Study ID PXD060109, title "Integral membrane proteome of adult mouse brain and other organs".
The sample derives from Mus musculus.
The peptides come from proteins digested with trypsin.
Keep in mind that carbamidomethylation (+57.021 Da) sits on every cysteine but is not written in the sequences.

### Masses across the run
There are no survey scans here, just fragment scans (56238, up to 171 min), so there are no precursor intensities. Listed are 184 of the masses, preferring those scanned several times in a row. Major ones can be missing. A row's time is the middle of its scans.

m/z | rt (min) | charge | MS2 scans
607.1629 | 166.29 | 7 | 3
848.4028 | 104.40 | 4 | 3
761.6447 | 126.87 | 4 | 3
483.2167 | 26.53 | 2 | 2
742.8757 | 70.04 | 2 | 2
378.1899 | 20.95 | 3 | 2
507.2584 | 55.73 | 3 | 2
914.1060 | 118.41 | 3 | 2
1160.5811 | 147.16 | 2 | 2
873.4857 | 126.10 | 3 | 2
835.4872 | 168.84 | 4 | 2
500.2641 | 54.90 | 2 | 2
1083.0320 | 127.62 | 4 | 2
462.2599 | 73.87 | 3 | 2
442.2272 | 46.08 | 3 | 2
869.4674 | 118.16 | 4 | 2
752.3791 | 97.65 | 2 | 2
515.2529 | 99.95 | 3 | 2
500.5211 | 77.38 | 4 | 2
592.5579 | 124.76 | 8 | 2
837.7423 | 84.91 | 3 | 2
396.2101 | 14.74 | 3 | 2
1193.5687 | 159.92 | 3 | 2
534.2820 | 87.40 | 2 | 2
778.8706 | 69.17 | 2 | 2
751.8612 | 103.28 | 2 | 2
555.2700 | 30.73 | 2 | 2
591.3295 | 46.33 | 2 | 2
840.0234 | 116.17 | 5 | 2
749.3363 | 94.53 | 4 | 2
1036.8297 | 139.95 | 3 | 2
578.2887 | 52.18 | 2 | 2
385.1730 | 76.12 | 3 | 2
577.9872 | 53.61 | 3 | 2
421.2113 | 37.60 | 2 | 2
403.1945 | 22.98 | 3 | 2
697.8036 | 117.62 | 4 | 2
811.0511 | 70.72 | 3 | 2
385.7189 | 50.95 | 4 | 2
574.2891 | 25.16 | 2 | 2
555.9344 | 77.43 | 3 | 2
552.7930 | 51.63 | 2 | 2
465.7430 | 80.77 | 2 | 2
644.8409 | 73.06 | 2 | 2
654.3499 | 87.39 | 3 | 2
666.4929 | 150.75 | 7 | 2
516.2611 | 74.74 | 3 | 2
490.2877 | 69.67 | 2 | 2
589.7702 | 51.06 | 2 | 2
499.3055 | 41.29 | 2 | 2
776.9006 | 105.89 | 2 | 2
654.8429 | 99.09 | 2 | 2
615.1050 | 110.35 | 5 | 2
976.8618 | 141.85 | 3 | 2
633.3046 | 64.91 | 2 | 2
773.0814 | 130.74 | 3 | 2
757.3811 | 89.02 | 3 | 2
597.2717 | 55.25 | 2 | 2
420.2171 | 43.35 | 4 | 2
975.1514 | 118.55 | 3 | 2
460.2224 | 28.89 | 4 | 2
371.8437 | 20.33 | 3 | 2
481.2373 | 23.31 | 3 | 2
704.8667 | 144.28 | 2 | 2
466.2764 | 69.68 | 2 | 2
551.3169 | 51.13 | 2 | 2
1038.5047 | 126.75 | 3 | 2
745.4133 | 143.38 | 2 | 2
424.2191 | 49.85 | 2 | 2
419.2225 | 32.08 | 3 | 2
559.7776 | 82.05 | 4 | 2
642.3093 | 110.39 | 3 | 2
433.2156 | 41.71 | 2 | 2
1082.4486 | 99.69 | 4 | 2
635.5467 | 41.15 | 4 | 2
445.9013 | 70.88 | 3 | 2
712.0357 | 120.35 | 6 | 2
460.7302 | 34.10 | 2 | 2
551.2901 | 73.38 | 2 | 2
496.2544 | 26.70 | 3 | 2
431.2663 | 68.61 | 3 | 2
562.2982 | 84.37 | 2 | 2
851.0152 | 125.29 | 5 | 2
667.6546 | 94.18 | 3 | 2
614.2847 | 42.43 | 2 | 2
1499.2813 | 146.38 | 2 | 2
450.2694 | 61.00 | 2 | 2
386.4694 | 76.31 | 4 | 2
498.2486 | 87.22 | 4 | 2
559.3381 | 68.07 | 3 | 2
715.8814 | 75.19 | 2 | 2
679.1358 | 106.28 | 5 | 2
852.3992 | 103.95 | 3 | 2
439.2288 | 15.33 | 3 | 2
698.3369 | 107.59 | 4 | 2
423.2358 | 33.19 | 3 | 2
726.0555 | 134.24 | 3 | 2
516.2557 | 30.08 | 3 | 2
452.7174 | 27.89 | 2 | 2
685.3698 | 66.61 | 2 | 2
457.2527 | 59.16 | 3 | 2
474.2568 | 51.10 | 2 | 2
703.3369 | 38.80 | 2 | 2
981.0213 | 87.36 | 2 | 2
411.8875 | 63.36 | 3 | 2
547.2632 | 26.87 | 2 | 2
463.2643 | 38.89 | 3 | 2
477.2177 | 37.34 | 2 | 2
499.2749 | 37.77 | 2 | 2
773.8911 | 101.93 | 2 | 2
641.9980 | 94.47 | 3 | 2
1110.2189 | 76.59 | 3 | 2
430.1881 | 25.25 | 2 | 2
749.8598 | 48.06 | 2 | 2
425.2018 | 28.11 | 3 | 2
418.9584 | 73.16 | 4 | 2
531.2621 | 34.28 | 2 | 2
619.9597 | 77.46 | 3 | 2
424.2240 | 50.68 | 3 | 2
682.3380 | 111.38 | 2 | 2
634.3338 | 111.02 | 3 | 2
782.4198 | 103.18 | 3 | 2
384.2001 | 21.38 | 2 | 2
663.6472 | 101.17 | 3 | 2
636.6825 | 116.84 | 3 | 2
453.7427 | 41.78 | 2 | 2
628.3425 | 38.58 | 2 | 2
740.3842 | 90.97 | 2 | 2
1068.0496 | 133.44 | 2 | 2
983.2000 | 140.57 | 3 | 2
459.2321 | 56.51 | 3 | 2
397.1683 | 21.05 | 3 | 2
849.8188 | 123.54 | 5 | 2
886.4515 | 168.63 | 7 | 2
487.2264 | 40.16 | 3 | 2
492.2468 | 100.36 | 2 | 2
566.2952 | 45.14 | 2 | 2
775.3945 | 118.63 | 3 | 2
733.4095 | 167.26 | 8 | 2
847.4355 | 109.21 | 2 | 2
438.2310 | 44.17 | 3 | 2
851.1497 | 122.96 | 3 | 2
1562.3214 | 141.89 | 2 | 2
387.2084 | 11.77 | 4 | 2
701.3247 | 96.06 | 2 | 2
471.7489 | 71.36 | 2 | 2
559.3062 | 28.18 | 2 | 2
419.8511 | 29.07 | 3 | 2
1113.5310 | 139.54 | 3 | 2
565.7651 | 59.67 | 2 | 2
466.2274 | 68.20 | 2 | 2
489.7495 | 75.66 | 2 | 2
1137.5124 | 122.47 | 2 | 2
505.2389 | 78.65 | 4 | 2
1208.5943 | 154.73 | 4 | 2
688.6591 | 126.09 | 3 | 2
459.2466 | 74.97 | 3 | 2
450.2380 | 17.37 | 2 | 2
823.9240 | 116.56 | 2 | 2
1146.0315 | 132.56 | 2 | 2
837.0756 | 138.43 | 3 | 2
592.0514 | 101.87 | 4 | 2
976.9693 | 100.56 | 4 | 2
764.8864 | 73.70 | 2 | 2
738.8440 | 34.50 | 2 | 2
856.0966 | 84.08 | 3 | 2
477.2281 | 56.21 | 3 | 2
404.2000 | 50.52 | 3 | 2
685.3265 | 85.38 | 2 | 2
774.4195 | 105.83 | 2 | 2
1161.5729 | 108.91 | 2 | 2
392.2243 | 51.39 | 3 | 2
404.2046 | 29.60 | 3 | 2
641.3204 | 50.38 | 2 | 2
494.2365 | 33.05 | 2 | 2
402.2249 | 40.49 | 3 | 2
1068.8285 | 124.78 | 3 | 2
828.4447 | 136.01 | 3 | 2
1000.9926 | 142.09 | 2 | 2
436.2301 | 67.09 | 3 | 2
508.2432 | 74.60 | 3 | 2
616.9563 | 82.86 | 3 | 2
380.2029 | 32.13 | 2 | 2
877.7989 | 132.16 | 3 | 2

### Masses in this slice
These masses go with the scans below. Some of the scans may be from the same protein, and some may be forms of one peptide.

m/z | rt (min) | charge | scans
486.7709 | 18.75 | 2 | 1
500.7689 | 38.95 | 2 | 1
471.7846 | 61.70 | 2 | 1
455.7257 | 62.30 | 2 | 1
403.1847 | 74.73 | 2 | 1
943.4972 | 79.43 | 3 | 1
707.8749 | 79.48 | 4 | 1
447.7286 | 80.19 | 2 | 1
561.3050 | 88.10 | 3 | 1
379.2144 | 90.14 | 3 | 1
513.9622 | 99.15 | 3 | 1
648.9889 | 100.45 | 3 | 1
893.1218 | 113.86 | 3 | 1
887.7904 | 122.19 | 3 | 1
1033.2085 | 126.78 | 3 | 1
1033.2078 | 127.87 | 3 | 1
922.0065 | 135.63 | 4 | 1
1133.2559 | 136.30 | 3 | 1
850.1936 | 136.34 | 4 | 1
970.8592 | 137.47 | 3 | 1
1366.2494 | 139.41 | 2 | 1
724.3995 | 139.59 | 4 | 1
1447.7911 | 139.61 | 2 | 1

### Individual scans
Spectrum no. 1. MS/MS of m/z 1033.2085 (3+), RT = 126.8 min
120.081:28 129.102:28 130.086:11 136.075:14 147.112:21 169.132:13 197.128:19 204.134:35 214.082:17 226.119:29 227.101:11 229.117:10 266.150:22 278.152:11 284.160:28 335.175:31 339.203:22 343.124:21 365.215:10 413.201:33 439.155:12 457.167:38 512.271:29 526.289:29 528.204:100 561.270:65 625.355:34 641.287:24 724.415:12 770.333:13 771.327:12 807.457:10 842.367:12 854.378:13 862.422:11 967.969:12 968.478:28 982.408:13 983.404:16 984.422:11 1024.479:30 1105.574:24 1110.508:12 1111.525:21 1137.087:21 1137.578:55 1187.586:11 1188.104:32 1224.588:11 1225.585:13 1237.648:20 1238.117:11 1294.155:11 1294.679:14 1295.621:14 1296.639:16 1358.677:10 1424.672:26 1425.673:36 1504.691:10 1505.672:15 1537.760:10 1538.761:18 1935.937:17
Matched peaks:
| m/z | ion |
|---|---|
| 129.102 | y1-H2O |
| 130.086 | y1-NH3 |
| 147.112 | y1 |
| 169.132 | a2 |
| 197.128 | b2 |
| 266.150 | b3-H2O |
| 278.152 | y2 |
| 284.160 | b3 |
| 365.215 | b4-H2O |
| 512.271 | b5 |
| 625.355 | b6 |
| 807.457 | b8-H2O |
| 967.969 | y16++ |
| 968.478 | y16++ M+1 |
| 1187.586 | y20++ |
Rank 1: VPSVEIVTPQLPTVEVEKEQLEM[Oxidation]VEMK 0.90
Source protein: Periaxin (Prx, O55103)

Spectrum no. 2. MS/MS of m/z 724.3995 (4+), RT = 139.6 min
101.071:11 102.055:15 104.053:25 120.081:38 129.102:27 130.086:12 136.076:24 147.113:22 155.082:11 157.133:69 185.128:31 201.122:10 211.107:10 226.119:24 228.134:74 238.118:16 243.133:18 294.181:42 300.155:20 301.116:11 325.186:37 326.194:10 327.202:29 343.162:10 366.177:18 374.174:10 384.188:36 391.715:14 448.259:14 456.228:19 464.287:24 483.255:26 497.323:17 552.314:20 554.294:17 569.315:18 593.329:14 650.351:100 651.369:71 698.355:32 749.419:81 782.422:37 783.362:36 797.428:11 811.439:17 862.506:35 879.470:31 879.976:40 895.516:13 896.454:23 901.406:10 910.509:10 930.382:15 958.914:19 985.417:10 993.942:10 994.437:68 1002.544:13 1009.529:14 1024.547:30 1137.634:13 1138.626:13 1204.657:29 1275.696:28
Matched peaks:
| m/z | ion |
|---|---|
| 101.071 | immonium Q |
| 102.055 | immonium E |
| 104.053 | immonium M |
| 120.081 | immonium F |
| 129.102 | y1-H2O |
| 130.086 | y1-NH3 |
| 147.113 | y1 |
| 155.082 | internal-PG |
| 211.107 | b2-NH3 |
| 226.119 | internal-PQ |
| 228.134 | b2 |
| 243.133 | internal-LE |
| 294.181 | y2 |
| 300.155 | internal-EGI |
| 301.116 | internal-AGGD |
| 325.186 | internal-QVP |
| 327.202 | b3 |
| 343.162 | internal-GGDL |
| 374.174 | internal-MLE |
| 384.188 | internal-PGTQ |
| 456.228 | internal-PQVM |
| 464.287 | y4 |
| 483.255 | internal-PGTQV |
| 552.314 | b5 |
| 554.294 | internal-PGTQVA |
| 569.315 | internal-PQVML |
| 593.329 | y5 |
| 650.351 | y6 |
| 698.355 | internal-PQVMLE |
| 749.419 | y7 |
| 782.422 | b7 |
| 862.506 | y8 |
| 879.470 | y18++ |
| 879.976 | y18++ M+1 |
| 1024.547 | b9 |
| 1137.634 | b10 |
| 1204.657 | y12 |
| 1275.696 | y13 |
Rank 1: VQVPQVMLELPGTQVAGGDLLVGEGIFK 0.99
Source protein: Periaxin (Prx, O55103)

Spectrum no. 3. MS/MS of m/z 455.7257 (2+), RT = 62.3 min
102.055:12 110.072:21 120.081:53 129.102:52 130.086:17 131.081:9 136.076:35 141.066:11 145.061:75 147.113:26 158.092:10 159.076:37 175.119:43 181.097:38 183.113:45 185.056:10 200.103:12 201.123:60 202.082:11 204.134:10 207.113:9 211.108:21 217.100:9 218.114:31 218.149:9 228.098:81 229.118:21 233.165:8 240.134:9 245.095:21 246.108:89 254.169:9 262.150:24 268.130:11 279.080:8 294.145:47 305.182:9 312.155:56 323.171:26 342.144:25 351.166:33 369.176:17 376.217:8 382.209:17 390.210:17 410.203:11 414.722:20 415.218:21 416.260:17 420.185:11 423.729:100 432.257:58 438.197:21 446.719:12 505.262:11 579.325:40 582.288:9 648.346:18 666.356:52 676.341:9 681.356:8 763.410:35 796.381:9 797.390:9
Matched peaks:
| m/z | ion |
|---|---|
| 120.081 | immonium F |
| 158.092 | y1-NH3 |
| 175.119 | y1 |
| 181.097 | b2-CH4SO |
| 217.100 | a2 |
| 245.095 | b2 |
| 262.150 | y2 |
| 268.130 | b3-CH4SO |
| 382.209 | y7++ |
| 423.729 | prec-CH4SO++ |
| 432.257 | y4 |
| 446.719 | prec-H2O++ |
| 579.325 | y5 |
| 648.346 | y6-H2O |
| 666.356 | y6 |
| 763.410 | y7 |
Rank 1: M[Oxidation]PSFGLSR 0.99
Source protein: Periaxin (Prx, O55103)

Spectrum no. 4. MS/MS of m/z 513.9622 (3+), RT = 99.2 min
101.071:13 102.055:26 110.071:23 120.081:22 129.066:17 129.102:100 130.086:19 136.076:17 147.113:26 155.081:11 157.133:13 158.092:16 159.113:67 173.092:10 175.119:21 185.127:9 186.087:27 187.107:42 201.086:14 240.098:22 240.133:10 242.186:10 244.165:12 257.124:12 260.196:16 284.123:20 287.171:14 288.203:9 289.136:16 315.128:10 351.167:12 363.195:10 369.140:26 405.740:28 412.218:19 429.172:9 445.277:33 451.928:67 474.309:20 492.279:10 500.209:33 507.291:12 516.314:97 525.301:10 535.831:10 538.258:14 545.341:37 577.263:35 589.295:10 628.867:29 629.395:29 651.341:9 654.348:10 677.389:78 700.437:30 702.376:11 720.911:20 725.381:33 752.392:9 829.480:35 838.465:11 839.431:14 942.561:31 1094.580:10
Matched peaks:
| m/z | ion |
|---|---|
| 101.071 | immonium Q |
| 102.055 | immonium E |
| 129.102 | y1-H2O |
| 130.086 | y1-NH3 |
| 147.113 | y1 |
| 159.113 | a2 |
| 187.107 | b2 |
| 242.186 | y2-H2O |
| 257.124 | internal-AGQ |
| 260.196 | y2 |
| 284.123 | internal-PGE |
| 412.218 | b8-NH3++ |
| 445.277 | y4 |
| 451.928 | y13+++ |
| 516.314 | y5 |
| 525.301 | internal-PGEKL |
| 535.831 | y10++ |
| 628.867 | y12++ |
| 629.395 | y6 |
| 654.348 | internal-PGEKLE |
| 677.389 | y13++ |
| 700.437 | y7 |
| 720.911 | y14++ |
| 829.480 | y8 |
| 942.561 | y9 |
Rank 1: VSPGEKLEAIAGQLK 0.99
Source protein: Periaxin (Prx, O55103)

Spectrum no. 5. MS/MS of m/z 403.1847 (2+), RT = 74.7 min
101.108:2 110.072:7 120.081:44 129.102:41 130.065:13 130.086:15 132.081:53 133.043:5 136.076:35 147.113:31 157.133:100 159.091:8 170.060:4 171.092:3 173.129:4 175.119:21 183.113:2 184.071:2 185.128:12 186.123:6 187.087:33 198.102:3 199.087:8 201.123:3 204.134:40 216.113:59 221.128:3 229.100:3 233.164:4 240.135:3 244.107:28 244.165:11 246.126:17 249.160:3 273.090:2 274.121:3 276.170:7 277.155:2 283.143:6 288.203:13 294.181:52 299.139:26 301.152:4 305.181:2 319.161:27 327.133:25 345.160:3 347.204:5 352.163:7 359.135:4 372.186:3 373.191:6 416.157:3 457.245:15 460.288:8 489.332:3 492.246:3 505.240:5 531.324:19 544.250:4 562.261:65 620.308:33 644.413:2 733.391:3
Matched peaks:
| m/z | ion |
|---|---|
| 101.108 | immonium K |
| 129.102 | y1-H2O |
| 130.086 | y1-NH3 |
| 147.113 | y1 |
| 159.091 | immonium W |
| 186.123 | y2-H2O |
| 204.134 | y2 |
| 216.113 | a2 |
| 244.107 | b2 |
| 301.152 | y3-H2O |
| 319.161 | y3 |
| 359.135 | internal-GWD |
| 416.157 | internal-GWDG |
| 505.240 | y4 |
| 544.250 | y5-H2O |
| 562.261 | y5 |
Rank 1: GWGWDGK 0.99
Source protein: Periaxin (Prx, O55103)

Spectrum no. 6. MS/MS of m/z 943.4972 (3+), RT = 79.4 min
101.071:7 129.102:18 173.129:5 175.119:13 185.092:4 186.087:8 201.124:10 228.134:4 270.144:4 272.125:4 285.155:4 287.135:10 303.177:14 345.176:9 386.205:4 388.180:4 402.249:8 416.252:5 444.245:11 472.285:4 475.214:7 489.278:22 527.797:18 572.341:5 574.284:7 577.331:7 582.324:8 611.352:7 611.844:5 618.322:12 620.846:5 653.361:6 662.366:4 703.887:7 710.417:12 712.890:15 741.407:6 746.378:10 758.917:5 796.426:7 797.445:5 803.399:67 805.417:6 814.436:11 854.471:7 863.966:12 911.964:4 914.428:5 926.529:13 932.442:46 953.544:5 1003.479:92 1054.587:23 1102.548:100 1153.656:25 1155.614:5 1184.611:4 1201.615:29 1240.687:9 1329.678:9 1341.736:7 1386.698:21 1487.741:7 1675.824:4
Matched peaks:
| m/z | ion |
|---|---|
| 101.071 | immonium Q |
| 173.129 | a2 |
| 175.119 | y1 |
| 185.092 | internal-PS |
| 186.087 | internal-GQ |
| 201.124 | b2 |
| 228.134 | internal-QV |
| 270.144 | b3-H2O |
| 285.155 | internal-GQV |
| 287.135 | internal-TGQ |
| 303.177 | y2 |
| 345.176 | b4 |
| 386.205 | internal-SGLQ |
| 388.180 | internal-TTGQ |
| 402.249 | y3 |
| 416.252 | a5 |
| 444.245 | b5 |
| 489.278 | y4 |
| 527.797 | b11++ |
| 572.341 | b6 |
| 577.331 | b12++ |
| 582.324 | internal-PSGLQV |
| 611.844 | b13-H2O++ |
| 618.322 | y5 |
| 620.846 | b13++ |
| 662.366 | b14-H2O++ |
| 712.890 | b15-H2O++ |
| 741.407 | b16-H2O++ |
| 746.378 | y6 |
| 796.426 | b9-NH3 |
| 803.399 | y7 |
| 814.436 | b17++ |
| 863.966 | b18++ |
| 914.428 | y8-H2O |
| 926.529 | b10 |
| 932.442 | y8 |
| 1003.479 | y9 |
| 1054.587 | b11 |
| 1102.548 | y10 |
| 1153.656 | b12 |
| 1201.615 | y11 |
| 1240.687 | b13 |
| 1329.678 | y12 |
| 1341.736 | b14 |
| 1386.698 | y13 |
| 1487.741 | y14 |
| 1675.824 | y16 |
Rank 1: VTSGVKPSGLQVSTTGQVVAEGQESVQR 0.99
Source protein: Periaxin (Prx, O55103)

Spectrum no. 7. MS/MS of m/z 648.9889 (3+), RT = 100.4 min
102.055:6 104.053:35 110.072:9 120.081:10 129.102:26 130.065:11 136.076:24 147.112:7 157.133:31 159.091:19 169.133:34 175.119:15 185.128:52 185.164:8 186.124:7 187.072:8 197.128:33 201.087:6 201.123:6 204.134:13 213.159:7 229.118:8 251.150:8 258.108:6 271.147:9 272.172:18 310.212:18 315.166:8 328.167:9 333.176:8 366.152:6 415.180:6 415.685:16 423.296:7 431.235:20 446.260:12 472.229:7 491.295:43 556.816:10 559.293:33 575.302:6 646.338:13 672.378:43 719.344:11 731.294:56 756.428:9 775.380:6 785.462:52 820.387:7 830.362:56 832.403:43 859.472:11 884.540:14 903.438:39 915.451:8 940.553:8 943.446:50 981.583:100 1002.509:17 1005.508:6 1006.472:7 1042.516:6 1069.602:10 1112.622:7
Matched peaks:
| m/z | ion |
|---|---|
| 102.055 | immonium E |
| 129.102 | y1-H2O |
| 147.112 | y1 |
| 186.124 | y2-H2O |
| 204.134 | y2 |
| 258.108 | internal-AGE |
| 315.166 | y3-H2O |
| 333.176 | y3 |
| 366.152 | b7++ |
| 415.180 | internal-EADV |
| 415.685 | b8++ |
| 446.260 | y4 |
| 472.229 | b9++ |
| 575.302 | y5 |
| 646.338 | y6 |
| 731.294 | b7 |
| 775.380 | y7 |
| 830.362 | b8 |
| 832.403 | y8 |
| 903.438 | y9 |
| 915.451 | a9 |
| 943.446 | b9 |
| 1002.509 | y10 |
| 1042.516 | b10 |
Rank 1: GRDSEADVLVAGEAELEGK 0.99
Source protein: Periaxin (Prx, O55103)
Likely interfering peptide: ALMPVLLQGQAR, charge 2, m/z 648.88; its peaks: y1 175.119, b2 185.128, y4 431.235, y5 559.293, y6 672.378, y7 785.462, y9 981.583, y10 1112.622

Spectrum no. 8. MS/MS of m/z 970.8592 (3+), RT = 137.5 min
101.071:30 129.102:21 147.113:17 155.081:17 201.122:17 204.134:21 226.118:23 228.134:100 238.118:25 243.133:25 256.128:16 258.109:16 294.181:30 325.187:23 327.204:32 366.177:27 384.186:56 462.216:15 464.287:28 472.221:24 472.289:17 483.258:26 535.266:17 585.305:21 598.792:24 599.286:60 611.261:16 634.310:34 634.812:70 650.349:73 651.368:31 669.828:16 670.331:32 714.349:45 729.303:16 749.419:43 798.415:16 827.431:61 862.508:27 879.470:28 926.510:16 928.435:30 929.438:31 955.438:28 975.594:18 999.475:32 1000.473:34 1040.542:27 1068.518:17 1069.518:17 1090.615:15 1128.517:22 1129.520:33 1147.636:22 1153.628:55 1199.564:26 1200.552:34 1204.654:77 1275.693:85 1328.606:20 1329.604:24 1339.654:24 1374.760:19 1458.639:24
Compared with scan 2, the neutral mass is about 15.99 Da heavier. Recurring here: that scan's y2, y4, y6, y7, y8, y12, y13 and y18++. Moved by the same mass: that scan's b7 to 798.415, b9 to 1040.542, b10 to 1153.628.
Matched peaks:
| m/z | ion |
|---|---|
| 101.071 | immonium Q |
| 129.102 | y1-H2O |
| 147.113 | y1 |
| 204.134 | y3++ |
| 228.134 | b2 |
| 238.118 | internal-PGT-H2O |
| 256.128 | internal-PGT |
| 294.181 | y2 |
| 325.187 | internal-QVP |
| 327.204 | b3 |
| 384.186 | internal-PGTQ |
| 464.287 | y4 |
| 472.221 | internal-PQVM[Oxidation] |
| 483.258 | internal-PGTQV |
| 585.305 | internal-PQVM[Oxidation]L |
| 650.349 | y6 |
| 714.349 | internal-PQVM[Oxidation]LE |
| 749.419 | y7 |
| 798.415 | b7 |
| 862.508 | y8 |
| 879.470 | y18++ |
| 975.594 | y9 |
| 1040.542 | b9 |
| 1090.615 | y10 |
| 1147.636 | y11 |
| 1153.628 | b10 |
| 1204.654 | y12 |
| 1275.693 | y13 |
| 1374.760 | y14 |
Rank 1: VQVPQVM[Oxidation]LELPGTQVAGGDLLVGEGIFK 0.99
Source protein: Periaxin (Prx, O55103)

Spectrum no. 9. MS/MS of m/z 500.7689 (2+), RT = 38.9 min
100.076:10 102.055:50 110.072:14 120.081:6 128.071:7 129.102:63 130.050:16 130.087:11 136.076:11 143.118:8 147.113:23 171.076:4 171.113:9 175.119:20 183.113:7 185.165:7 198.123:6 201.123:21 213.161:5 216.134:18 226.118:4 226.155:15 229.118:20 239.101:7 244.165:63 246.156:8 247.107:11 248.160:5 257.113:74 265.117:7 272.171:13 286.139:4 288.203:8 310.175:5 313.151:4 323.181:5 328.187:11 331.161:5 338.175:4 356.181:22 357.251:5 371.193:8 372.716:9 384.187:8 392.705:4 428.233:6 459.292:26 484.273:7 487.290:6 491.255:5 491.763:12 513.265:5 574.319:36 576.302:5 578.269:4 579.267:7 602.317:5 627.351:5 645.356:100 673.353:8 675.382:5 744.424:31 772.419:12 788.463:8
Matched peaks:
| m/z | ion |
|---|---|
| 100.076 | a1 |
| 102.055 | immonium E |
| 128.071 | b1 |
| 129.102 | y1-H2O |
| 130.087 | y1-NH3 |
| 143.118 | internal-VA-CO |
| 147.113 | y1 |
| 171.113 | internal-VA |
| 198.123 | internal-SK-H2O |
| 216.134 | internal-SK |
| 226.155 | y2-H2O |
| 229.118 | a2 |
| 239.101 | b2-H2O |
| 244.165 | y2 |
| 257.113 | b2 |
| 286.139 | internal-VAD |
| 313.151 | internal-DSK-H2O |
| 323.181 | y6++ |
| 328.187 | a3 |
| 331.161 | internal-DSK |
| 356.181 | b3 |
| 372.716 | y7++ |
| 428.233 | y8-H2O++ |
| 459.292 | y4 |
| 491.763 | prec-H2O++ |
| 574.319 | y5 |
| 627.351 | y6-H2O |
| 645.356 | y6 |
| 744.424 | y7 |
Rank 1: [Formyl]-VEVADSKPK 0.90
Source protein: Periaxin (Prx, O55103)

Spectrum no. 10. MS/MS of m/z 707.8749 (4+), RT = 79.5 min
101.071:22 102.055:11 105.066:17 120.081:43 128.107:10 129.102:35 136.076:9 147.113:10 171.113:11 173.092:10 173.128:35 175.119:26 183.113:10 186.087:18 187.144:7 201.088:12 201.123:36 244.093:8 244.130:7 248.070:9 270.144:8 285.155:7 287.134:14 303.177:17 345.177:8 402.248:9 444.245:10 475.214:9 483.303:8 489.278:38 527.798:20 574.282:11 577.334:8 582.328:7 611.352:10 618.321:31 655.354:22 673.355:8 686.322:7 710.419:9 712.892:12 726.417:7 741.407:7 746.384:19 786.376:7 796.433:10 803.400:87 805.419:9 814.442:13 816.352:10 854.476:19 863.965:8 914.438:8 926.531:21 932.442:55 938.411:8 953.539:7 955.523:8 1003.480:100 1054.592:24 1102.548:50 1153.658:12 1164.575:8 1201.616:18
Same neutral mass as scan 6, at another charge and at about the same time. Recurring here: that scan's y4, y5, y6, y7, y8, y9, y10 and y11.
Matched peaks:
| m/z | ion |
|---|---|
| 101.071 | immonium Q |
| 102.055 | immonium E |
| 171.113 | internal-GL |
| 173.092 | internal-AE-CO |
| 173.128 | a2 |
| 175.119 | y1 |
| 183.113 | b2-H2O |
| 186.087 | internal-GQ |
| 201.088 | internal-AE |
| 201.123 | b2 |
| 244.130 | internal-SGV |
| 270.144 | b3-H2O |
| 285.155 | internal-GQV |
| 287.134 | internal-TGQ |
| 303.177 | y2 |
| 345.177 | b4 |
| 402.248 | y3 |
| 444.245 | b5 |
| 489.278 | y4 |
| 527.798 | b11++ |
| 577.334 | b12++ |
| 582.328 | internal-PSGLQV |
| 618.321 | y5 |
| 712.892 | b15-H2O++ |
| 741.407 | b16-H2O++ |
| 746.384 | y6 |
| 786.376 | y7-NH3 |
| 803.400 | y7 |
| 814.442 | b17++ |
| 863.965 | b18++ |
| 914.438 | y8-H2O |
| 926.531 | b10 |
| 932.442 | y8 |
| 1003.480 | y9 |
| 1054.592 | b11 |
| 1102.548 | y10 |
| 1153.658 | b12 |
| 1201.616 | y11 |
Rank 1: VTSGVKPSGLQVSTTGQVVAEGQESVQR 0.99
Source protein: Periaxin (Prx, O55103)

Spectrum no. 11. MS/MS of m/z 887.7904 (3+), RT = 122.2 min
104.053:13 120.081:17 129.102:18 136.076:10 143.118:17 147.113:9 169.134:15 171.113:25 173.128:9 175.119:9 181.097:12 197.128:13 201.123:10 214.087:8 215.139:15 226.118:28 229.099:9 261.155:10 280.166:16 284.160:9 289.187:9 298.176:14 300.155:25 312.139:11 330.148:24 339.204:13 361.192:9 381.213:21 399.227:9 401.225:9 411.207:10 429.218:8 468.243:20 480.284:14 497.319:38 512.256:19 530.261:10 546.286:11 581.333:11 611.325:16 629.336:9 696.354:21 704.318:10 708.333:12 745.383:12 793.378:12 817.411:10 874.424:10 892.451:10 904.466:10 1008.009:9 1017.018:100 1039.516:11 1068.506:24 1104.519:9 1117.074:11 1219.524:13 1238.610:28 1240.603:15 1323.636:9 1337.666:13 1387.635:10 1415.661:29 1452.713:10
Matched peaks:
| m/z | ion |
|---|---|
| 104.053 | immonium M |
| 129.102 | y1-H2O |
| 143.118 | internal-GL-CO |
| 147.113 | y1 |
| 169.134 | internal-VP-CO |
| 171.113 | internal-GL |
| 197.128 | internal-VP |
| 201.123 | y2-NH3 |
| 226.118 | internal-PQ |
| 229.099 | b2 |
| 280.166 | internal-PTV-H2O |
| 289.187 | y3 |
| 298.176 | internal-PTV |
| 312.139 | b3-H2O |
| 330.148 | b3 |
| 339.204 | internal-PQL |
| 411.207 | b4-H2O |
| 429.218 | b4 |
| 468.243 | internal-PQLE |
| 512.256 | b5-H2O |
| 530.261 | b5 |
| 546.286 | y6 |
| 581.333 | internal-PQLEL |
| 611.325 | b6-H2O |
| 629.336 | b6 |
| 696.354 | internal-PQLELD |
| 745.383 | y8 |
| 874.424 | y9 |
| 904.466 | y18++ |
| 1008.009 | y20-H2O++ |
| 1017.018 | y20++ |
| 1068.506 | y11 |
| 1117.074 | y22++ |
| 1238.610 | y13 |
| 1452.713 | y15 |
Rank 1: MPTVTVPQLELDVGLGHEAQAGEAAK 0.99
Source protein: Periaxin (Prx, O55103)

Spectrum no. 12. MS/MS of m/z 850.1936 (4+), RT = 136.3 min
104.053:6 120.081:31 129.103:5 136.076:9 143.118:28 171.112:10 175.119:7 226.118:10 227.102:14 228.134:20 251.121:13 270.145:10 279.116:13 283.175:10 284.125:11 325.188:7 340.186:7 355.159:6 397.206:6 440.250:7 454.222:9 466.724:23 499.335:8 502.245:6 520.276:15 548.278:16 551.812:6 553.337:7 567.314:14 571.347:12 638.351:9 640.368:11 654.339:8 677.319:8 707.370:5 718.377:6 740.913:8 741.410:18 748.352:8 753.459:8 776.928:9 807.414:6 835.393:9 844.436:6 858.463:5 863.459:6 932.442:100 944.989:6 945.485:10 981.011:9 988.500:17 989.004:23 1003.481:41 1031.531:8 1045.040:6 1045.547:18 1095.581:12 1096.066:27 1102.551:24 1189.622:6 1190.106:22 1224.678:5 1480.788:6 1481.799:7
Matched peaks:
| m/z | ion |
|---|---|
| 120.081 | immonium F |
| 143.118 | internal-LG-CO |
| 171.112 | internal-LG |
| 175.119 | y1 |
| 226.118 | internal-PQ |
| 227.102 | internal-PE |
| 228.134 | internal-QV |
| 270.145 | b3-H2O |
| 284.125 | internal-GPE |
| 325.188 | internal-PQV |
| 340.186 | internal-PEI |
| 355.159 | internal-EAGP |
| 397.206 | internal-GPEI |
| 440.250 | b5-H2O |
| 466.724 | y10++ |
| 502.245 | y11++ |
| 548.278 | y6 |
| 553.337 | b6-H2O |
| 567.314 | internal-PQVEL |
| 571.347 | b6 |
| 638.351 | internal-PQVELA |
| 640.368 | b7-H2O |
| 677.319 | y7 |
| 748.352 | y8 |
| 753.459 | b8-H2O |
| 835.393 | y9 |
| 932.442 | y10 |
| 1003.481 | y11 |
| 1102.551 | y12 |
| 1224.678 | b12 |
Rank 1: VSTLGISLPQVELASFGEAGPEIVAPSAEGTAGSR 0.90
Source protein: Periaxin (Prx, O55103)

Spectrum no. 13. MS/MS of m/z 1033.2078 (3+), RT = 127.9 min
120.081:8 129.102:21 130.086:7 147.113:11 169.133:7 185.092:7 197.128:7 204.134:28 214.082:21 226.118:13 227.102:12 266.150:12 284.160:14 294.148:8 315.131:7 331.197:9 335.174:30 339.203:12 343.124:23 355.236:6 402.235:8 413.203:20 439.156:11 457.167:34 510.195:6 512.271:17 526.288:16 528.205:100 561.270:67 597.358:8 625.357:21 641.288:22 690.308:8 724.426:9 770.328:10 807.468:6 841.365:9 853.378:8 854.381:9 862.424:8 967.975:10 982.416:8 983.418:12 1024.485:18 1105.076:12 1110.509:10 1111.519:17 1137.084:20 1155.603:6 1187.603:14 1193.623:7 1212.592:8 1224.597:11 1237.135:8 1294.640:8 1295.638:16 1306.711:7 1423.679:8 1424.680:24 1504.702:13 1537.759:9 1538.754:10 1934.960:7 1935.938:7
Same precursor as scan 1. A modification may sit on another residue here, which would move the fragments between the two sites. Shared peaks include that scan's b2, b3, b5, b6, y1, y16++ and y20++.
Matched peaks:
| m/z | ion |
|---|---|
| 129.102 | y1-H2O |
| 130.086 | y1-NH3 |
| 147.113 | y1 |
| 169.133 | a2 |
| 197.128 | b2 |
| 266.150 | b3-H2O |
| 284.160 | b3 |
| 294.148 | y2 |
| 512.271 | b5 |
| 597.358 | a6 |
| 625.357 | b6 |
| 724.426 | b7 |
| 807.468 | b8-H2O |
| 967.975 | y16++ |
| 1105.076 | y19-CH4SO++ |
| 1137.084 | y19++ |
| 1155.603 | y20-CH4SO++ |
| 1187.603 | y20++ |
| 1237.135 | y21++ |
| 1934.960 | y16 |
Rank 1: VPSVEIVTPQLPTVEVEKEQLEMVEM[Oxidation]K 0.80 or VPSVEIVTPQLPTVEVEKEQLEM[Oxidation]VEMK 0.10
Source protein: Periaxin (Prx, O55103)

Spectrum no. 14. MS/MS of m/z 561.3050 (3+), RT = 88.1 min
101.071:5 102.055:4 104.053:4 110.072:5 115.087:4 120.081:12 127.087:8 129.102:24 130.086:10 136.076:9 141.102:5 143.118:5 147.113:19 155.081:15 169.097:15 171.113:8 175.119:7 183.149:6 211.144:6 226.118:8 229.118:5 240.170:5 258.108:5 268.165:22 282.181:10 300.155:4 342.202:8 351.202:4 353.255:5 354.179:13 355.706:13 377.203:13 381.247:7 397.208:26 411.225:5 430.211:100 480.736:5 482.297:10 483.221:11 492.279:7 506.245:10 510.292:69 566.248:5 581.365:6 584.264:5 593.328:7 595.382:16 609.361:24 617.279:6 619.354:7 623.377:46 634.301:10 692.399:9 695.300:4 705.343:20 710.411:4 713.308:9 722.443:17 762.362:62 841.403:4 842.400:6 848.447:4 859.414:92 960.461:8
Matched peaks:
| m/z | ion |
|---|---|
| 101.071 | immonium Q |
| 102.055 | immonium E |
| 127.087 | internal-PG-CO |
| 129.102 | y1-H2O |
| 130.086 | y1-NH3 |
| 141.102 | internal-PA-CO |
| 143.118 | internal-AV-CO |
| 147.113 | y1 |
| 155.081 | internal-PG |
| 169.097 | internal-PA |
| 171.113 | internal-AV |
| 183.149 | a2 |
| 211.144 | b2 |
| 226.118 | internal-PGA |
| 229.118 | internal-VE |
| 258.108 | internal-QE |
| 268.165 | internal-PAV |
| 282.181 | b3 |
| 300.155 | internal-AVE |
| 342.202 | internal-VEL |
| 353.255 | a4 |
| 354.179 | internal-PGAQ |
| 377.203 | y3 |
| 381.247 | b4 |
| 397.208 | internal-PAVE |
| 430.211 | y8++ |
| 480.736 | y9++ |
| 482.297 | a5 |
| 483.221 | internal-PGAQE |
| 492.279 | b5-H2O |
| 506.245 | y4 |
| 510.292 | b5 |
| 584.264 | internal-PGAQET |
| 595.382 | a6 |
| 609.361 | internal-PAVELV |
| 617.279 | y5-NH3 |
| 623.377 | b6 |
| 634.301 | y5 |
| 705.343 | y6 |
| 722.443 | b7 |
| 762.362 | y7 |
| 841.403 | y8-H2O |
| 859.414 | y8 |
| 960.461 | y9 |
Rank 1: IPAVELVTPGAQETEK 0.99
Source protein: Periaxin (Prx, O55103)

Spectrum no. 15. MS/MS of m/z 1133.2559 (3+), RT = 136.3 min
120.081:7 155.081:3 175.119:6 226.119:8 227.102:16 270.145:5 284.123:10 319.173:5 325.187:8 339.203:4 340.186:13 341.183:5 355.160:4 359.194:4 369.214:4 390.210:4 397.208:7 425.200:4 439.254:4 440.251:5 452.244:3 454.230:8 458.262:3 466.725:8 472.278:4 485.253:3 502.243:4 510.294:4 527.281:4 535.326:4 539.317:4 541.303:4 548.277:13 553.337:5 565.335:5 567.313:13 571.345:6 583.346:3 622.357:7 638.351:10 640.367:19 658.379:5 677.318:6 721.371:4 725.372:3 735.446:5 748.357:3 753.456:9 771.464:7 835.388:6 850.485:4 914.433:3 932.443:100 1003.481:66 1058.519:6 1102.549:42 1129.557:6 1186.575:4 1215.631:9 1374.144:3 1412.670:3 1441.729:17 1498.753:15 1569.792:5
The same neutral mass as scan 12, in a different charge state and at about the same time. The peaks in common include scan 12's y7, y8, y9, y10, y10++, y11, y11++ and y12.
Matched peaks:
| m/z | ion |
|---|---|
| 120.081 | immonium F |
| 155.081 | internal-GP |
| 175.119 | y1 |
| 226.119 | internal-PQ |
| 227.102 | internal-PE |
| 270.145 | b3-H2O |
| 284.123 | internal-GPE |
| 319.173 | y3 |
| 325.187 | internal-PQV |
| 339.203 | internal-LPQ |
| 340.186 | internal-PEI |
| 355.160 | internal-EAGP |
| 359.194 | internal-STLG |
| 390.210 | y4 |
| 397.208 | internal-GPEI |
| 439.254 | internal-PEIV |
| 440.251 | b5-H2O |
| 454.230 | internal-PQVE |
| 458.262 | b5 |
| 466.725 | y10++ |
| 502.243 | y11++ |
| 510.294 | internal-PEIVA |
| 548.277 | y6 |
| 553.337 | b6-H2O |
| 567.313 | internal-PQVEL |
| 571.345 | b6 |
| 638.351 | internal-PQVELA |
| 640.367 | b7-H2O |
| 658.379 | b7 |
| 677.318 | y7 |
| 721.371 | y15++ |
| 748.357 | y8 |
| 753.456 | b8-H2O |
| 771.464 | b8 |
| 835.388 | y9 |
| 914.433 | y10-H2O |
| 932.443 | y10 |
| 1003.481 | y11 |
| 1102.549 | y12 |
| 1215.631 | y13 |
| 1441.729 | y15 |
| 1498.753 | y16 |
| 1569.792 | y17 |
Rank 1: VSTLGISLPQVELASFGEAGPEIVAPSAEGTAGSR 0.99
Source protein: Periaxin (Prx, O55103)

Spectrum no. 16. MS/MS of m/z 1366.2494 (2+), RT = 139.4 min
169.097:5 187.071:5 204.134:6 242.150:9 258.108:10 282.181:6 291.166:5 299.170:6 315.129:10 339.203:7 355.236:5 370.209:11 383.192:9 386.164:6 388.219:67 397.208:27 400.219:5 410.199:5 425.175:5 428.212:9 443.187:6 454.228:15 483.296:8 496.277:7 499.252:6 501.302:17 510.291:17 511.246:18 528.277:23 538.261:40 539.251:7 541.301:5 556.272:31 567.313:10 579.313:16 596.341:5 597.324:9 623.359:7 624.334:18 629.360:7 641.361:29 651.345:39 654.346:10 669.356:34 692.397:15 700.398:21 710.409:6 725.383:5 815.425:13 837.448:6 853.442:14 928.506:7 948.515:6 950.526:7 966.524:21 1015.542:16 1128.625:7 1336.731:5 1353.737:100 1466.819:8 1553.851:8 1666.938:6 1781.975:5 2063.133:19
Matched peaks:
| m/z | ion |
|---|---|
| 169.097 | internal-PA |
| 187.071 | internal-GE |
| 204.134 | y2 |
| 242.150 | internal-QL |
| 258.108 | internal-AGE |
| 282.181 | internal-LPA |
| 291.166 | y3 |
| 315.129 | b4 |
| 339.203 | internal-IPQ |
| 355.236 | internal-AGLL |
| 370.209 | y4-H2O |
| 386.164 | b5 |
| 388.219 | y4 |
| 397.208 | internal-PALD |
| 425.175 | b6-H2O |
| 428.212 | internal-LDAQ |
| 443.187 | b6 |
| 483.296 | y5-H2O |
| 501.302 | y5 |
| 510.291 | internal-PALDL |
| 528.277 | a7 |
| 538.261 | b7-H2O |
| 556.272 | b7 |
| 597.324 | internal-PALDLS |
| 629.360 | y6 |
| 641.361 | a8 |
| 651.345 | b8-H2O |
| 654.346 | internal-PQLSLD |
| 669.356 | b8 |
| 700.398 | y7 |
| 815.425 | y8 |
| 837.448 | b10 |
| 928.506 | y9 |
| 950.526 | b11 |
| 1015.542 | y10 |
| 1128.625 | y11 |
| 1353.737 | y13 |
| 1466.819 | y14 |
| 1553.851 | y15 |
| 1666.938 | y16 |
| 1781.975 | y17 |
| 2063.133 | y20 |
Rank 1: GAGEAGLLPALDLSIPQLSLDAQLPSGK 0.99
Source protein: Periaxin (Prx, O55103)

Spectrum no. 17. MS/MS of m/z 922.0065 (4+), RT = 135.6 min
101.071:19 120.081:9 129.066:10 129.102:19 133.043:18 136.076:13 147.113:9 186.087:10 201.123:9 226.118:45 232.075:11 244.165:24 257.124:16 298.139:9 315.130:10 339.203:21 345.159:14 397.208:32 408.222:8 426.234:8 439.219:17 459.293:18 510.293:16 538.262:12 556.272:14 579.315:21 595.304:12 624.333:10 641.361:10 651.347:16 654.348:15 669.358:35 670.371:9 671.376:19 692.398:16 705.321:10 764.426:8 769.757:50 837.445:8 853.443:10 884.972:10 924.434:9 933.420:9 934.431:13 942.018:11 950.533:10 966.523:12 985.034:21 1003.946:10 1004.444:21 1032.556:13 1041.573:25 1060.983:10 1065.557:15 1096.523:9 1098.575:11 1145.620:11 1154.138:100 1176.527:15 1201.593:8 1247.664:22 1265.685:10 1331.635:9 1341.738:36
Compared with scan 16, the neutral mass is about 953.51 Da heavier. Shared peaks include that scan's b4, b7, b8, b10 and b11. Moved by the same mass: that scan's y4 to 1341.738 (y13 here).
Matched peaks:
| m/z | ion |
|---|---|
| 101.071 | a2 |
| 129.066 | b2 |
| 129.102 | y1-H2O |
| 147.113 | y1 |
| 186.087 | b3 |
| 201.123 | internal-LS |
| 226.118 | internal-PQ |
| 244.165 | y2 |
| 315.130 | b4 |
| 339.203 | internal-IPQ |
| 397.208 | internal-PALD |
| 426.234 | internal-SIPQ |
| 459.293 | y4 |
| 510.293 | internal-PALDL |
| 538.262 | b7-H2O |
| 556.272 | b7 |
| 641.361 | a8 |
| 651.347 | b8-H2O |
| 654.348 | internal-PQLSLD |
| 669.358 | b8 |
| 671.376 | y13++ |
| 769.757 | y22+++ |
| 837.445 | b10 |
| 884.972 | y17++ |
| 950.533 | b11 |
| 985.034 | y19++ |
| 1041.573 | y20++ |
| 1065.557 | b12 |
| 1145.620 | y22-NH3++ |
| 1154.138 | y22++ |
| 1247.664 | b14-H2O |
| 1265.685 | b14 |
| 1341.738 | y13 |
Rank 1: GAGEAGLLPALDLSIPQLSLDAQLPSGKVEVADSKPK 0.90
Source protein: Periaxin (Prx, O55103)

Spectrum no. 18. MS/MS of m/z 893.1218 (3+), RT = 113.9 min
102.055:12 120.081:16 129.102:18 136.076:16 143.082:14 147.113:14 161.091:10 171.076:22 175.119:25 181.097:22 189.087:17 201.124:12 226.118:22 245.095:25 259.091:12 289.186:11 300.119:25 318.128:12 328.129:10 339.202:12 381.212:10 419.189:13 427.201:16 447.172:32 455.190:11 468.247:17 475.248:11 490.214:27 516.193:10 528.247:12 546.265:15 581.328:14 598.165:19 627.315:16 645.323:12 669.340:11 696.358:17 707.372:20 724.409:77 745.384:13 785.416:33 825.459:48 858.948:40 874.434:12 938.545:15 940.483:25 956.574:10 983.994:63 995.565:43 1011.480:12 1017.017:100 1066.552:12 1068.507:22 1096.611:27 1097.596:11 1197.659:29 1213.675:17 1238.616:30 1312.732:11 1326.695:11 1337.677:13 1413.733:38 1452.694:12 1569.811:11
Against scan 11, the neutral mass is about 15.99 Da heavier. Shared peaks include scan 11's y1, y3, y8, y9, y11, y13, y15 and y20++. Moved by the same mass: scan 11's b2 to 245.095, b5 to 546.265, b6 to 645.323.
Matched peaks:
| m/z | ion |
|---|---|
| 102.055 | immonium E |
| 129.102 | y1-H2O |
| 147.113 | y1 |
| 181.097 | b2-CH4SO |
| 201.124 | y2-NH3 |
| 245.095 | b2 |
| 289.186 | y3 |
| 328.129 | b3-H2O |
| 339.202 | internal-PQL |
| 381.212 | b4-CH4SO |
| 427.201 | b4-H2O |
| 468.247 | internal-PQLE |
| 475.248 | y5 |
| 528.247 | b5-H2O |
| 546.265 | b5 |
| 581.328 | b6-CH4SO |
| 627.315 | b6-H2O |
| 645.323 | b6 |
| 669.340 | y14++ |
| 696.358 | internal-PQLELD |
| 745.384 | y8 |
| 874.434 | y9 |
| 1011.480 | y10 |
| 1017.017 | y20++ |
| 1066.552 | b20++ |
| 1068.507 | y11 |
| 1238.616 | y13 |
| 1337.677 | y14 |
| 1452.694 | y15 |
Rank 1: M[Oxidation]PTVTVPQLELDVGLGHEAQAGEAAK 0.99
Source protein: Periaxin (Prx, O55103)

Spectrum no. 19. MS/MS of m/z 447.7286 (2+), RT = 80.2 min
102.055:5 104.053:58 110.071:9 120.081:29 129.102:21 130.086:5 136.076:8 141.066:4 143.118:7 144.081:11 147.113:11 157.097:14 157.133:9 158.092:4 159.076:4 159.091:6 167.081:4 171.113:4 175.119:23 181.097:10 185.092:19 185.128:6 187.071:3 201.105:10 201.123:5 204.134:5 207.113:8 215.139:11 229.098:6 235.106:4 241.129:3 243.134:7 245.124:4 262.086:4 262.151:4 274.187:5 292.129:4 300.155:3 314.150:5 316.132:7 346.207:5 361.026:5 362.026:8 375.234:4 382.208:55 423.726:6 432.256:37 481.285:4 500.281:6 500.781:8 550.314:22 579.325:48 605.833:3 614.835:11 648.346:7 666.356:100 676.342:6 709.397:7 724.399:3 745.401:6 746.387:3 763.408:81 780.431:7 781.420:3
Relative to scan 3, this peptide measures about 15.99 Da lighter. Shared peaks include that scan's y1, y2, y4, y5, y6, y7 and y7++. Moved by the same mass: that scan's b2 to 229.098.
Matched peaks:
| m/z | ion |
|---|---|
| 104.053 | immonium M |
| 120.081 | immonium F |
| 143.118 | internal-GL-CO |
| 157.097 | internal-PS-CO |
| 158.092 | y1-NH3 |
| 167.081 | internal-PS-H2O |
| 171.113 | internal-GL |
| 175.119 | y1 |
| 185.092 | internal-PS |
| 201.105 | a2 |
| 201.123 | internal-LS |
| 207.113 | internal-SF-CO |
| 229.098 | b2 |
| 235.106 | internal-SF |
| 245.124 | y2-NH3 |
| 262.151 | y2 |
| 292.129 | internal-SFG |
| 316.132 | b3 |
| 375.234 | y3 |
| 382.208 | y7++ |
| 432.256 | y4 |
| 579.325 | y5 |
| 648.346 | y6-H2O |
| 666.356 | y6 |
| 745.401 | y7-H2O |
| 746.387 | y7-NH3 |
| 763.408 | y7 |
Rank 1: MPSFGLSR 0.99
Source protein: Periaxin (Prx, O55103)

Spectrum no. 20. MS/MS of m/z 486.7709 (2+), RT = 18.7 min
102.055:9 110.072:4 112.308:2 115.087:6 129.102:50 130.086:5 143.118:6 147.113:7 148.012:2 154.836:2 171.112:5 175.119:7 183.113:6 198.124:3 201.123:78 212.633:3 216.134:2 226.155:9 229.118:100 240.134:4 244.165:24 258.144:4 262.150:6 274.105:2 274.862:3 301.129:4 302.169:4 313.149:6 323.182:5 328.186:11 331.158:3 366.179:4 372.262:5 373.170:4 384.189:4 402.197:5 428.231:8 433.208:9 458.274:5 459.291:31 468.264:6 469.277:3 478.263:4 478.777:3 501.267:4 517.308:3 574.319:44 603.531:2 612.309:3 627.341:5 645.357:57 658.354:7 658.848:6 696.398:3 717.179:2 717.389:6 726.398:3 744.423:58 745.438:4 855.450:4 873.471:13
Relative to scan 9, this peptide measures about 28.00 Da lighter. The peaks in common include that scan's y1, y2, y4, y5, y6, y6++ and y7. Shifted by that mass: scan 9's b2 to 229.118, b3 to 328.186.
Matched peaks:
| m/z | ion |
|---|---|
| 102.055 | immonium E |
| 129.102 | y1-H2O |
| 130.086 | y1-NH3 |
| 143.118 | internal-VA-CO |
| 147.113 | y1 |
| 171.112 | internal-VA |
| 198.124 | internal-SK-H2O |
| 201.123 | a2 |
| 216.134 | internal-SK |
| 226.155 | y2-H2O |
| 229.118 | b2 |
| 244.165 | y2 |
| 274.105 | internal-ADS |
| 323.182 | y6++ |
| 328.186 | b3 |
| 372.262 | y3 |
| 373.170 | internal-VADS |
| 402.197 | internal-ADSK |
| 428.231 | y8-H2O++ |
| 459.291 | y4 |
| 478.263 | prec-NH3++ |
| 574.319 | y5 |
| 627.341 | y6-H2O |
| 645.357 | y6 |
| 744.423 | y7 |
| 855.450 | y8-H2O |
| 873.471 | y8 |
Rank 1: VEVADSKPK 0.99
Source protein: Periaxin (Prx, O55103)

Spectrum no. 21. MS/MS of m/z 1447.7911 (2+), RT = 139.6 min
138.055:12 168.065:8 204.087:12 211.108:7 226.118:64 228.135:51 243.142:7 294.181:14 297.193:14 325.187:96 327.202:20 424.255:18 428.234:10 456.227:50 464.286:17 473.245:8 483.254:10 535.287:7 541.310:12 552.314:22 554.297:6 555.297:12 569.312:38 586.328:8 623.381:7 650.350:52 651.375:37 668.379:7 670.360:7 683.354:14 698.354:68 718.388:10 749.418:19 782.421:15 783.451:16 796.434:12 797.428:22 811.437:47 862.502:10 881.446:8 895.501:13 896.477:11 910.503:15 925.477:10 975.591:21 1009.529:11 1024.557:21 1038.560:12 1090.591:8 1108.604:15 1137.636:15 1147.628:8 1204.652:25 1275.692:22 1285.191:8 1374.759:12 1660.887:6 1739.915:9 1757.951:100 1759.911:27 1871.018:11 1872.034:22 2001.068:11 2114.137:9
The same neutral mass as scan 2, in a different charge state and at about the same time. Shared peaks include scan 2's b10, y2, y4, y6, y7, y8, y12 and y13.
Matched peaks:
| m/z | ion |
|---|---|
| 211.108 | b2-NH3 |
| 226.118 | internal-PQ |
| 228.135 | b2 |
| 294.181 | y2 |
| 325.187 | internal-QVP |
| 327.202 | b3 |
| 424.255 | b4 |
| 456.227 | internal-PQVM |
| 464.286 | y4 |
| 473.245 | internal-VMLE |
| 483.254 | internal-PGTQV |
| 535.287 | b5-NH3 |
| 552.314 | b5 |
| 554.297 | internal-PGTQVA |
| 569.312 | internal-PQVML |
| 650.350 | y6 |
| 651.375 | b6 |
| 698.354 | internal-PQVMLE |
| 749.418 | y7 |
| 782.421 | b7 |
| 862.502 | y8 |
| 895.501 | b8 |
| 975.591 | y9 |
| 1024.557 | b9 |
| 1137.636 | b10 |
| 1147.628 | y11 |
| 1204.652 | y12 |
| 1275.692 | y13 |
| 1374.759 | y14 |
| 1660.887 | y17 |
| 1739.915 | y18-H2O |
| 1757.951 | y18 |
| 1871.018 | y19 |
| 1872.034 | y19 M+1 |
Rank 1: VQVPQVMLELPGTQVAGGDLLVGEGIFK 0.99
Source protein: Periaxin (Prx, O55103)

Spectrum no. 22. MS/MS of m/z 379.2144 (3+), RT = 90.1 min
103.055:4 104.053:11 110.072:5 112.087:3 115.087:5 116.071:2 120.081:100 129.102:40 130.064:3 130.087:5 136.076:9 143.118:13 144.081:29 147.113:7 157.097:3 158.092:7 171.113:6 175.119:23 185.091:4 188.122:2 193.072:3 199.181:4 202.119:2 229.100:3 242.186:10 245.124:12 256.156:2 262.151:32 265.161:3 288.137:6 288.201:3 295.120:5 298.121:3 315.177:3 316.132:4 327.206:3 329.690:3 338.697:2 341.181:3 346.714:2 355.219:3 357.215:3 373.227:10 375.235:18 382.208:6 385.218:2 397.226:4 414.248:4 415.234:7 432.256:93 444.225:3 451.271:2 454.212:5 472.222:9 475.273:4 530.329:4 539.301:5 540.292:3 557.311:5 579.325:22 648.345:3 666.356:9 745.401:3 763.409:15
Relative to scan 19, this peptide measures about 241.18 Da heavier. Shared peaks include that scan's y1, y2, y3, y4, y5, y6, y7 and y7++. Moved by the same mass: that scan's b3 to 557.311 (b5 here).
Matched peaks:
| m/z | ion |
|---|---|
| 104.053 | immonium M |
| 112.087 | immonium R-NH3 |
| 120.081 | immonium F |
| 143.118 | internal-GL-CO |
| 157.097 | internal-PS-CO |
| 158.092 | y1-NH3 |
| 171.113 | internal-GL |
| 175.119 | y1 |
| 185.091 | internal-PS |
| 188.122 | y3++ |
| 229.100 | internal-MP |
| 242.186 | b2 |
| 245.124 | y2-NH3 |
| 262.151 | y2 |
| 298.121 | internal-MPS-H2O |
| 316.132 | internal-MPS |
| 355.219 | b3-H2O |
| 373.227 | b3 |
| 375.235 | y3 |
| 382.208 | y7++ |
| 414.248 | y4-H2O |
| 415.234 | y4-NH3 |
| 432.256 | y4 |
| 444.225 | internal-KMPS |
| 539.301 | b5-H2O |
| 557.311 | b5 |
| 579.325 | y5 |
| 648.345 | y6-H2O |
| 666.356 | y6 |
| 745.401 | y7-H2O |
| 763.409 | y7 |
Rank 1: LKMPSFGLSR 0.98
Source protein: Periaxin (Prx, O55103)

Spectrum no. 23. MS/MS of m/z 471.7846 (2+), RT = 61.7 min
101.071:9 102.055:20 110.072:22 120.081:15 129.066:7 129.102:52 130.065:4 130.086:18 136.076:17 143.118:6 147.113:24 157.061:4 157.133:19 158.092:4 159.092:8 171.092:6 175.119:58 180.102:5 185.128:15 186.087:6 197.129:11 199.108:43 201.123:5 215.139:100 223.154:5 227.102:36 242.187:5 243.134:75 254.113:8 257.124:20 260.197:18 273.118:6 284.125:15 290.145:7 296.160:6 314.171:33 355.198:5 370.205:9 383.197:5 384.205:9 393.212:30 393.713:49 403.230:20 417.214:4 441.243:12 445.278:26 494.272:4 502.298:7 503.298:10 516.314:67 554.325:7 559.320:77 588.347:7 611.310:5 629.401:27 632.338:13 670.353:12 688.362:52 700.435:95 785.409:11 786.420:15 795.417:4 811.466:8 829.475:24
Relative to scan 4, this peptide measures about 597.31 Da lighter. The peaks in common include scan 4's y1, y2, y4, y5, y6, y7 and y8.
Matched peaks:
| m/z | ion |
|---|---|
| 101.071 | immonium Q |
| 102.055 | immonium E |
| 129.102 | y1-H2O |
| 130.086 | y1-NH3 |
| 147.113 | y1 |
| 215.139 | a2 |
| 242.187 | y2-H2O |
| 243.134 | b2 |
| 257.124 | internal-AGQ |
| 260.197 | y2 |
| 296.160 | b3-H2O |
| 314.171 | b3 |
| 445.278 | y4 |
| 516.314 | y5 |
| 629.401 | y6 |
| 700.435 | y7 |
| 811.466 | y8-H2O |
| 829.475 | y8 |
Rank 1: LEAIAGQLK 0.99
Source protein: Periaxin (Prx, O55103)

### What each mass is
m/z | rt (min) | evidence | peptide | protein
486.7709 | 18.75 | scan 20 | VEVADSKPK | Prx
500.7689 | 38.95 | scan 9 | [Formyl]-VEVADSKPK | Prx
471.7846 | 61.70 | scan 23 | LEAIAGQLK | Prx
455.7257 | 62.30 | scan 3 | M[Oxidation]PSFGLSR | Prx
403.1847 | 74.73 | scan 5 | GWGWDGK | Prx
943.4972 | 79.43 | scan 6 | VTSGVKPSGLQVSTTGQVVAEGQESVQR | Prx
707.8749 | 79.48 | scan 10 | VTSGVKPSGLQVSTTGQVVAEGQESVQR | Prx
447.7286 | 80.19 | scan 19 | MPSFGLSR | Prx
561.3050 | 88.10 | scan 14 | IPAVELVTPGAQETEK | Prx
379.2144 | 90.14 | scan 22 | LKMPSFGLSR | Prx
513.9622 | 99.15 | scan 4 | VSPGEKLEAIAGQLK | Prx
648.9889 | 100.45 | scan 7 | GRDSEADVLVAGEAELEGK | Prx
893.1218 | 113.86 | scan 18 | M[Oxidation]PTVTVPQLELDVGLGHEAQAGEAAK | Prx
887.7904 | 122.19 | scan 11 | MPTVTVPQLELDVGLGHEAQAGEAAK | Prx
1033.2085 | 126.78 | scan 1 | VPSVEIVTPQLPTVEVEKEQLEM[Oxidation]VEMK | Prx
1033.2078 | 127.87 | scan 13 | VPSVEIVTPQLPTVEVEKEQLEMVEM[Oxidation]K (site uncertain) | Prx
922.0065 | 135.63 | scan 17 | GAGEAGLLPALDLSIPQLSLDAQLPSGKVEVADSKPK | Prx
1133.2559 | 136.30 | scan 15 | VSTLGISLPQVELASFGEAGPEIVAPSAEGTAGSR | Prx
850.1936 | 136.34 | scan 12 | VSTLGISLPQVELASFGEAGPEIVAPSAEGTAGSR | Prx
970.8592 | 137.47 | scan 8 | VQVPQVM[Oxidation]LELPGTQVAGGDLLVGEGIFK | Prx
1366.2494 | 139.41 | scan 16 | GAGEAGLLPALDLSIPQLSLDAQLPSGK | Prx
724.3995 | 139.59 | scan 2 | VQVPQVMLELPGTQVAGGDLLVGEGIFK | Prx
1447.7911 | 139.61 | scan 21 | VQVPQVMLELPGTQVAGGDLLVGEGIFK | Prx

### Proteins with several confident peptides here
- Scans 1, 2, 3, 4, 5, 6, 7, 8, 9, 10, 11, 12, 13, 14, 15, 16, 17, 18, 19, 20, 21, 22 and 23: 15 peptides of Periaxin (Prx, O55103). These scans cover residues 846-872, 927-963, 976-1001, 1007-1016 and 1027-1174 of its 1391 residues.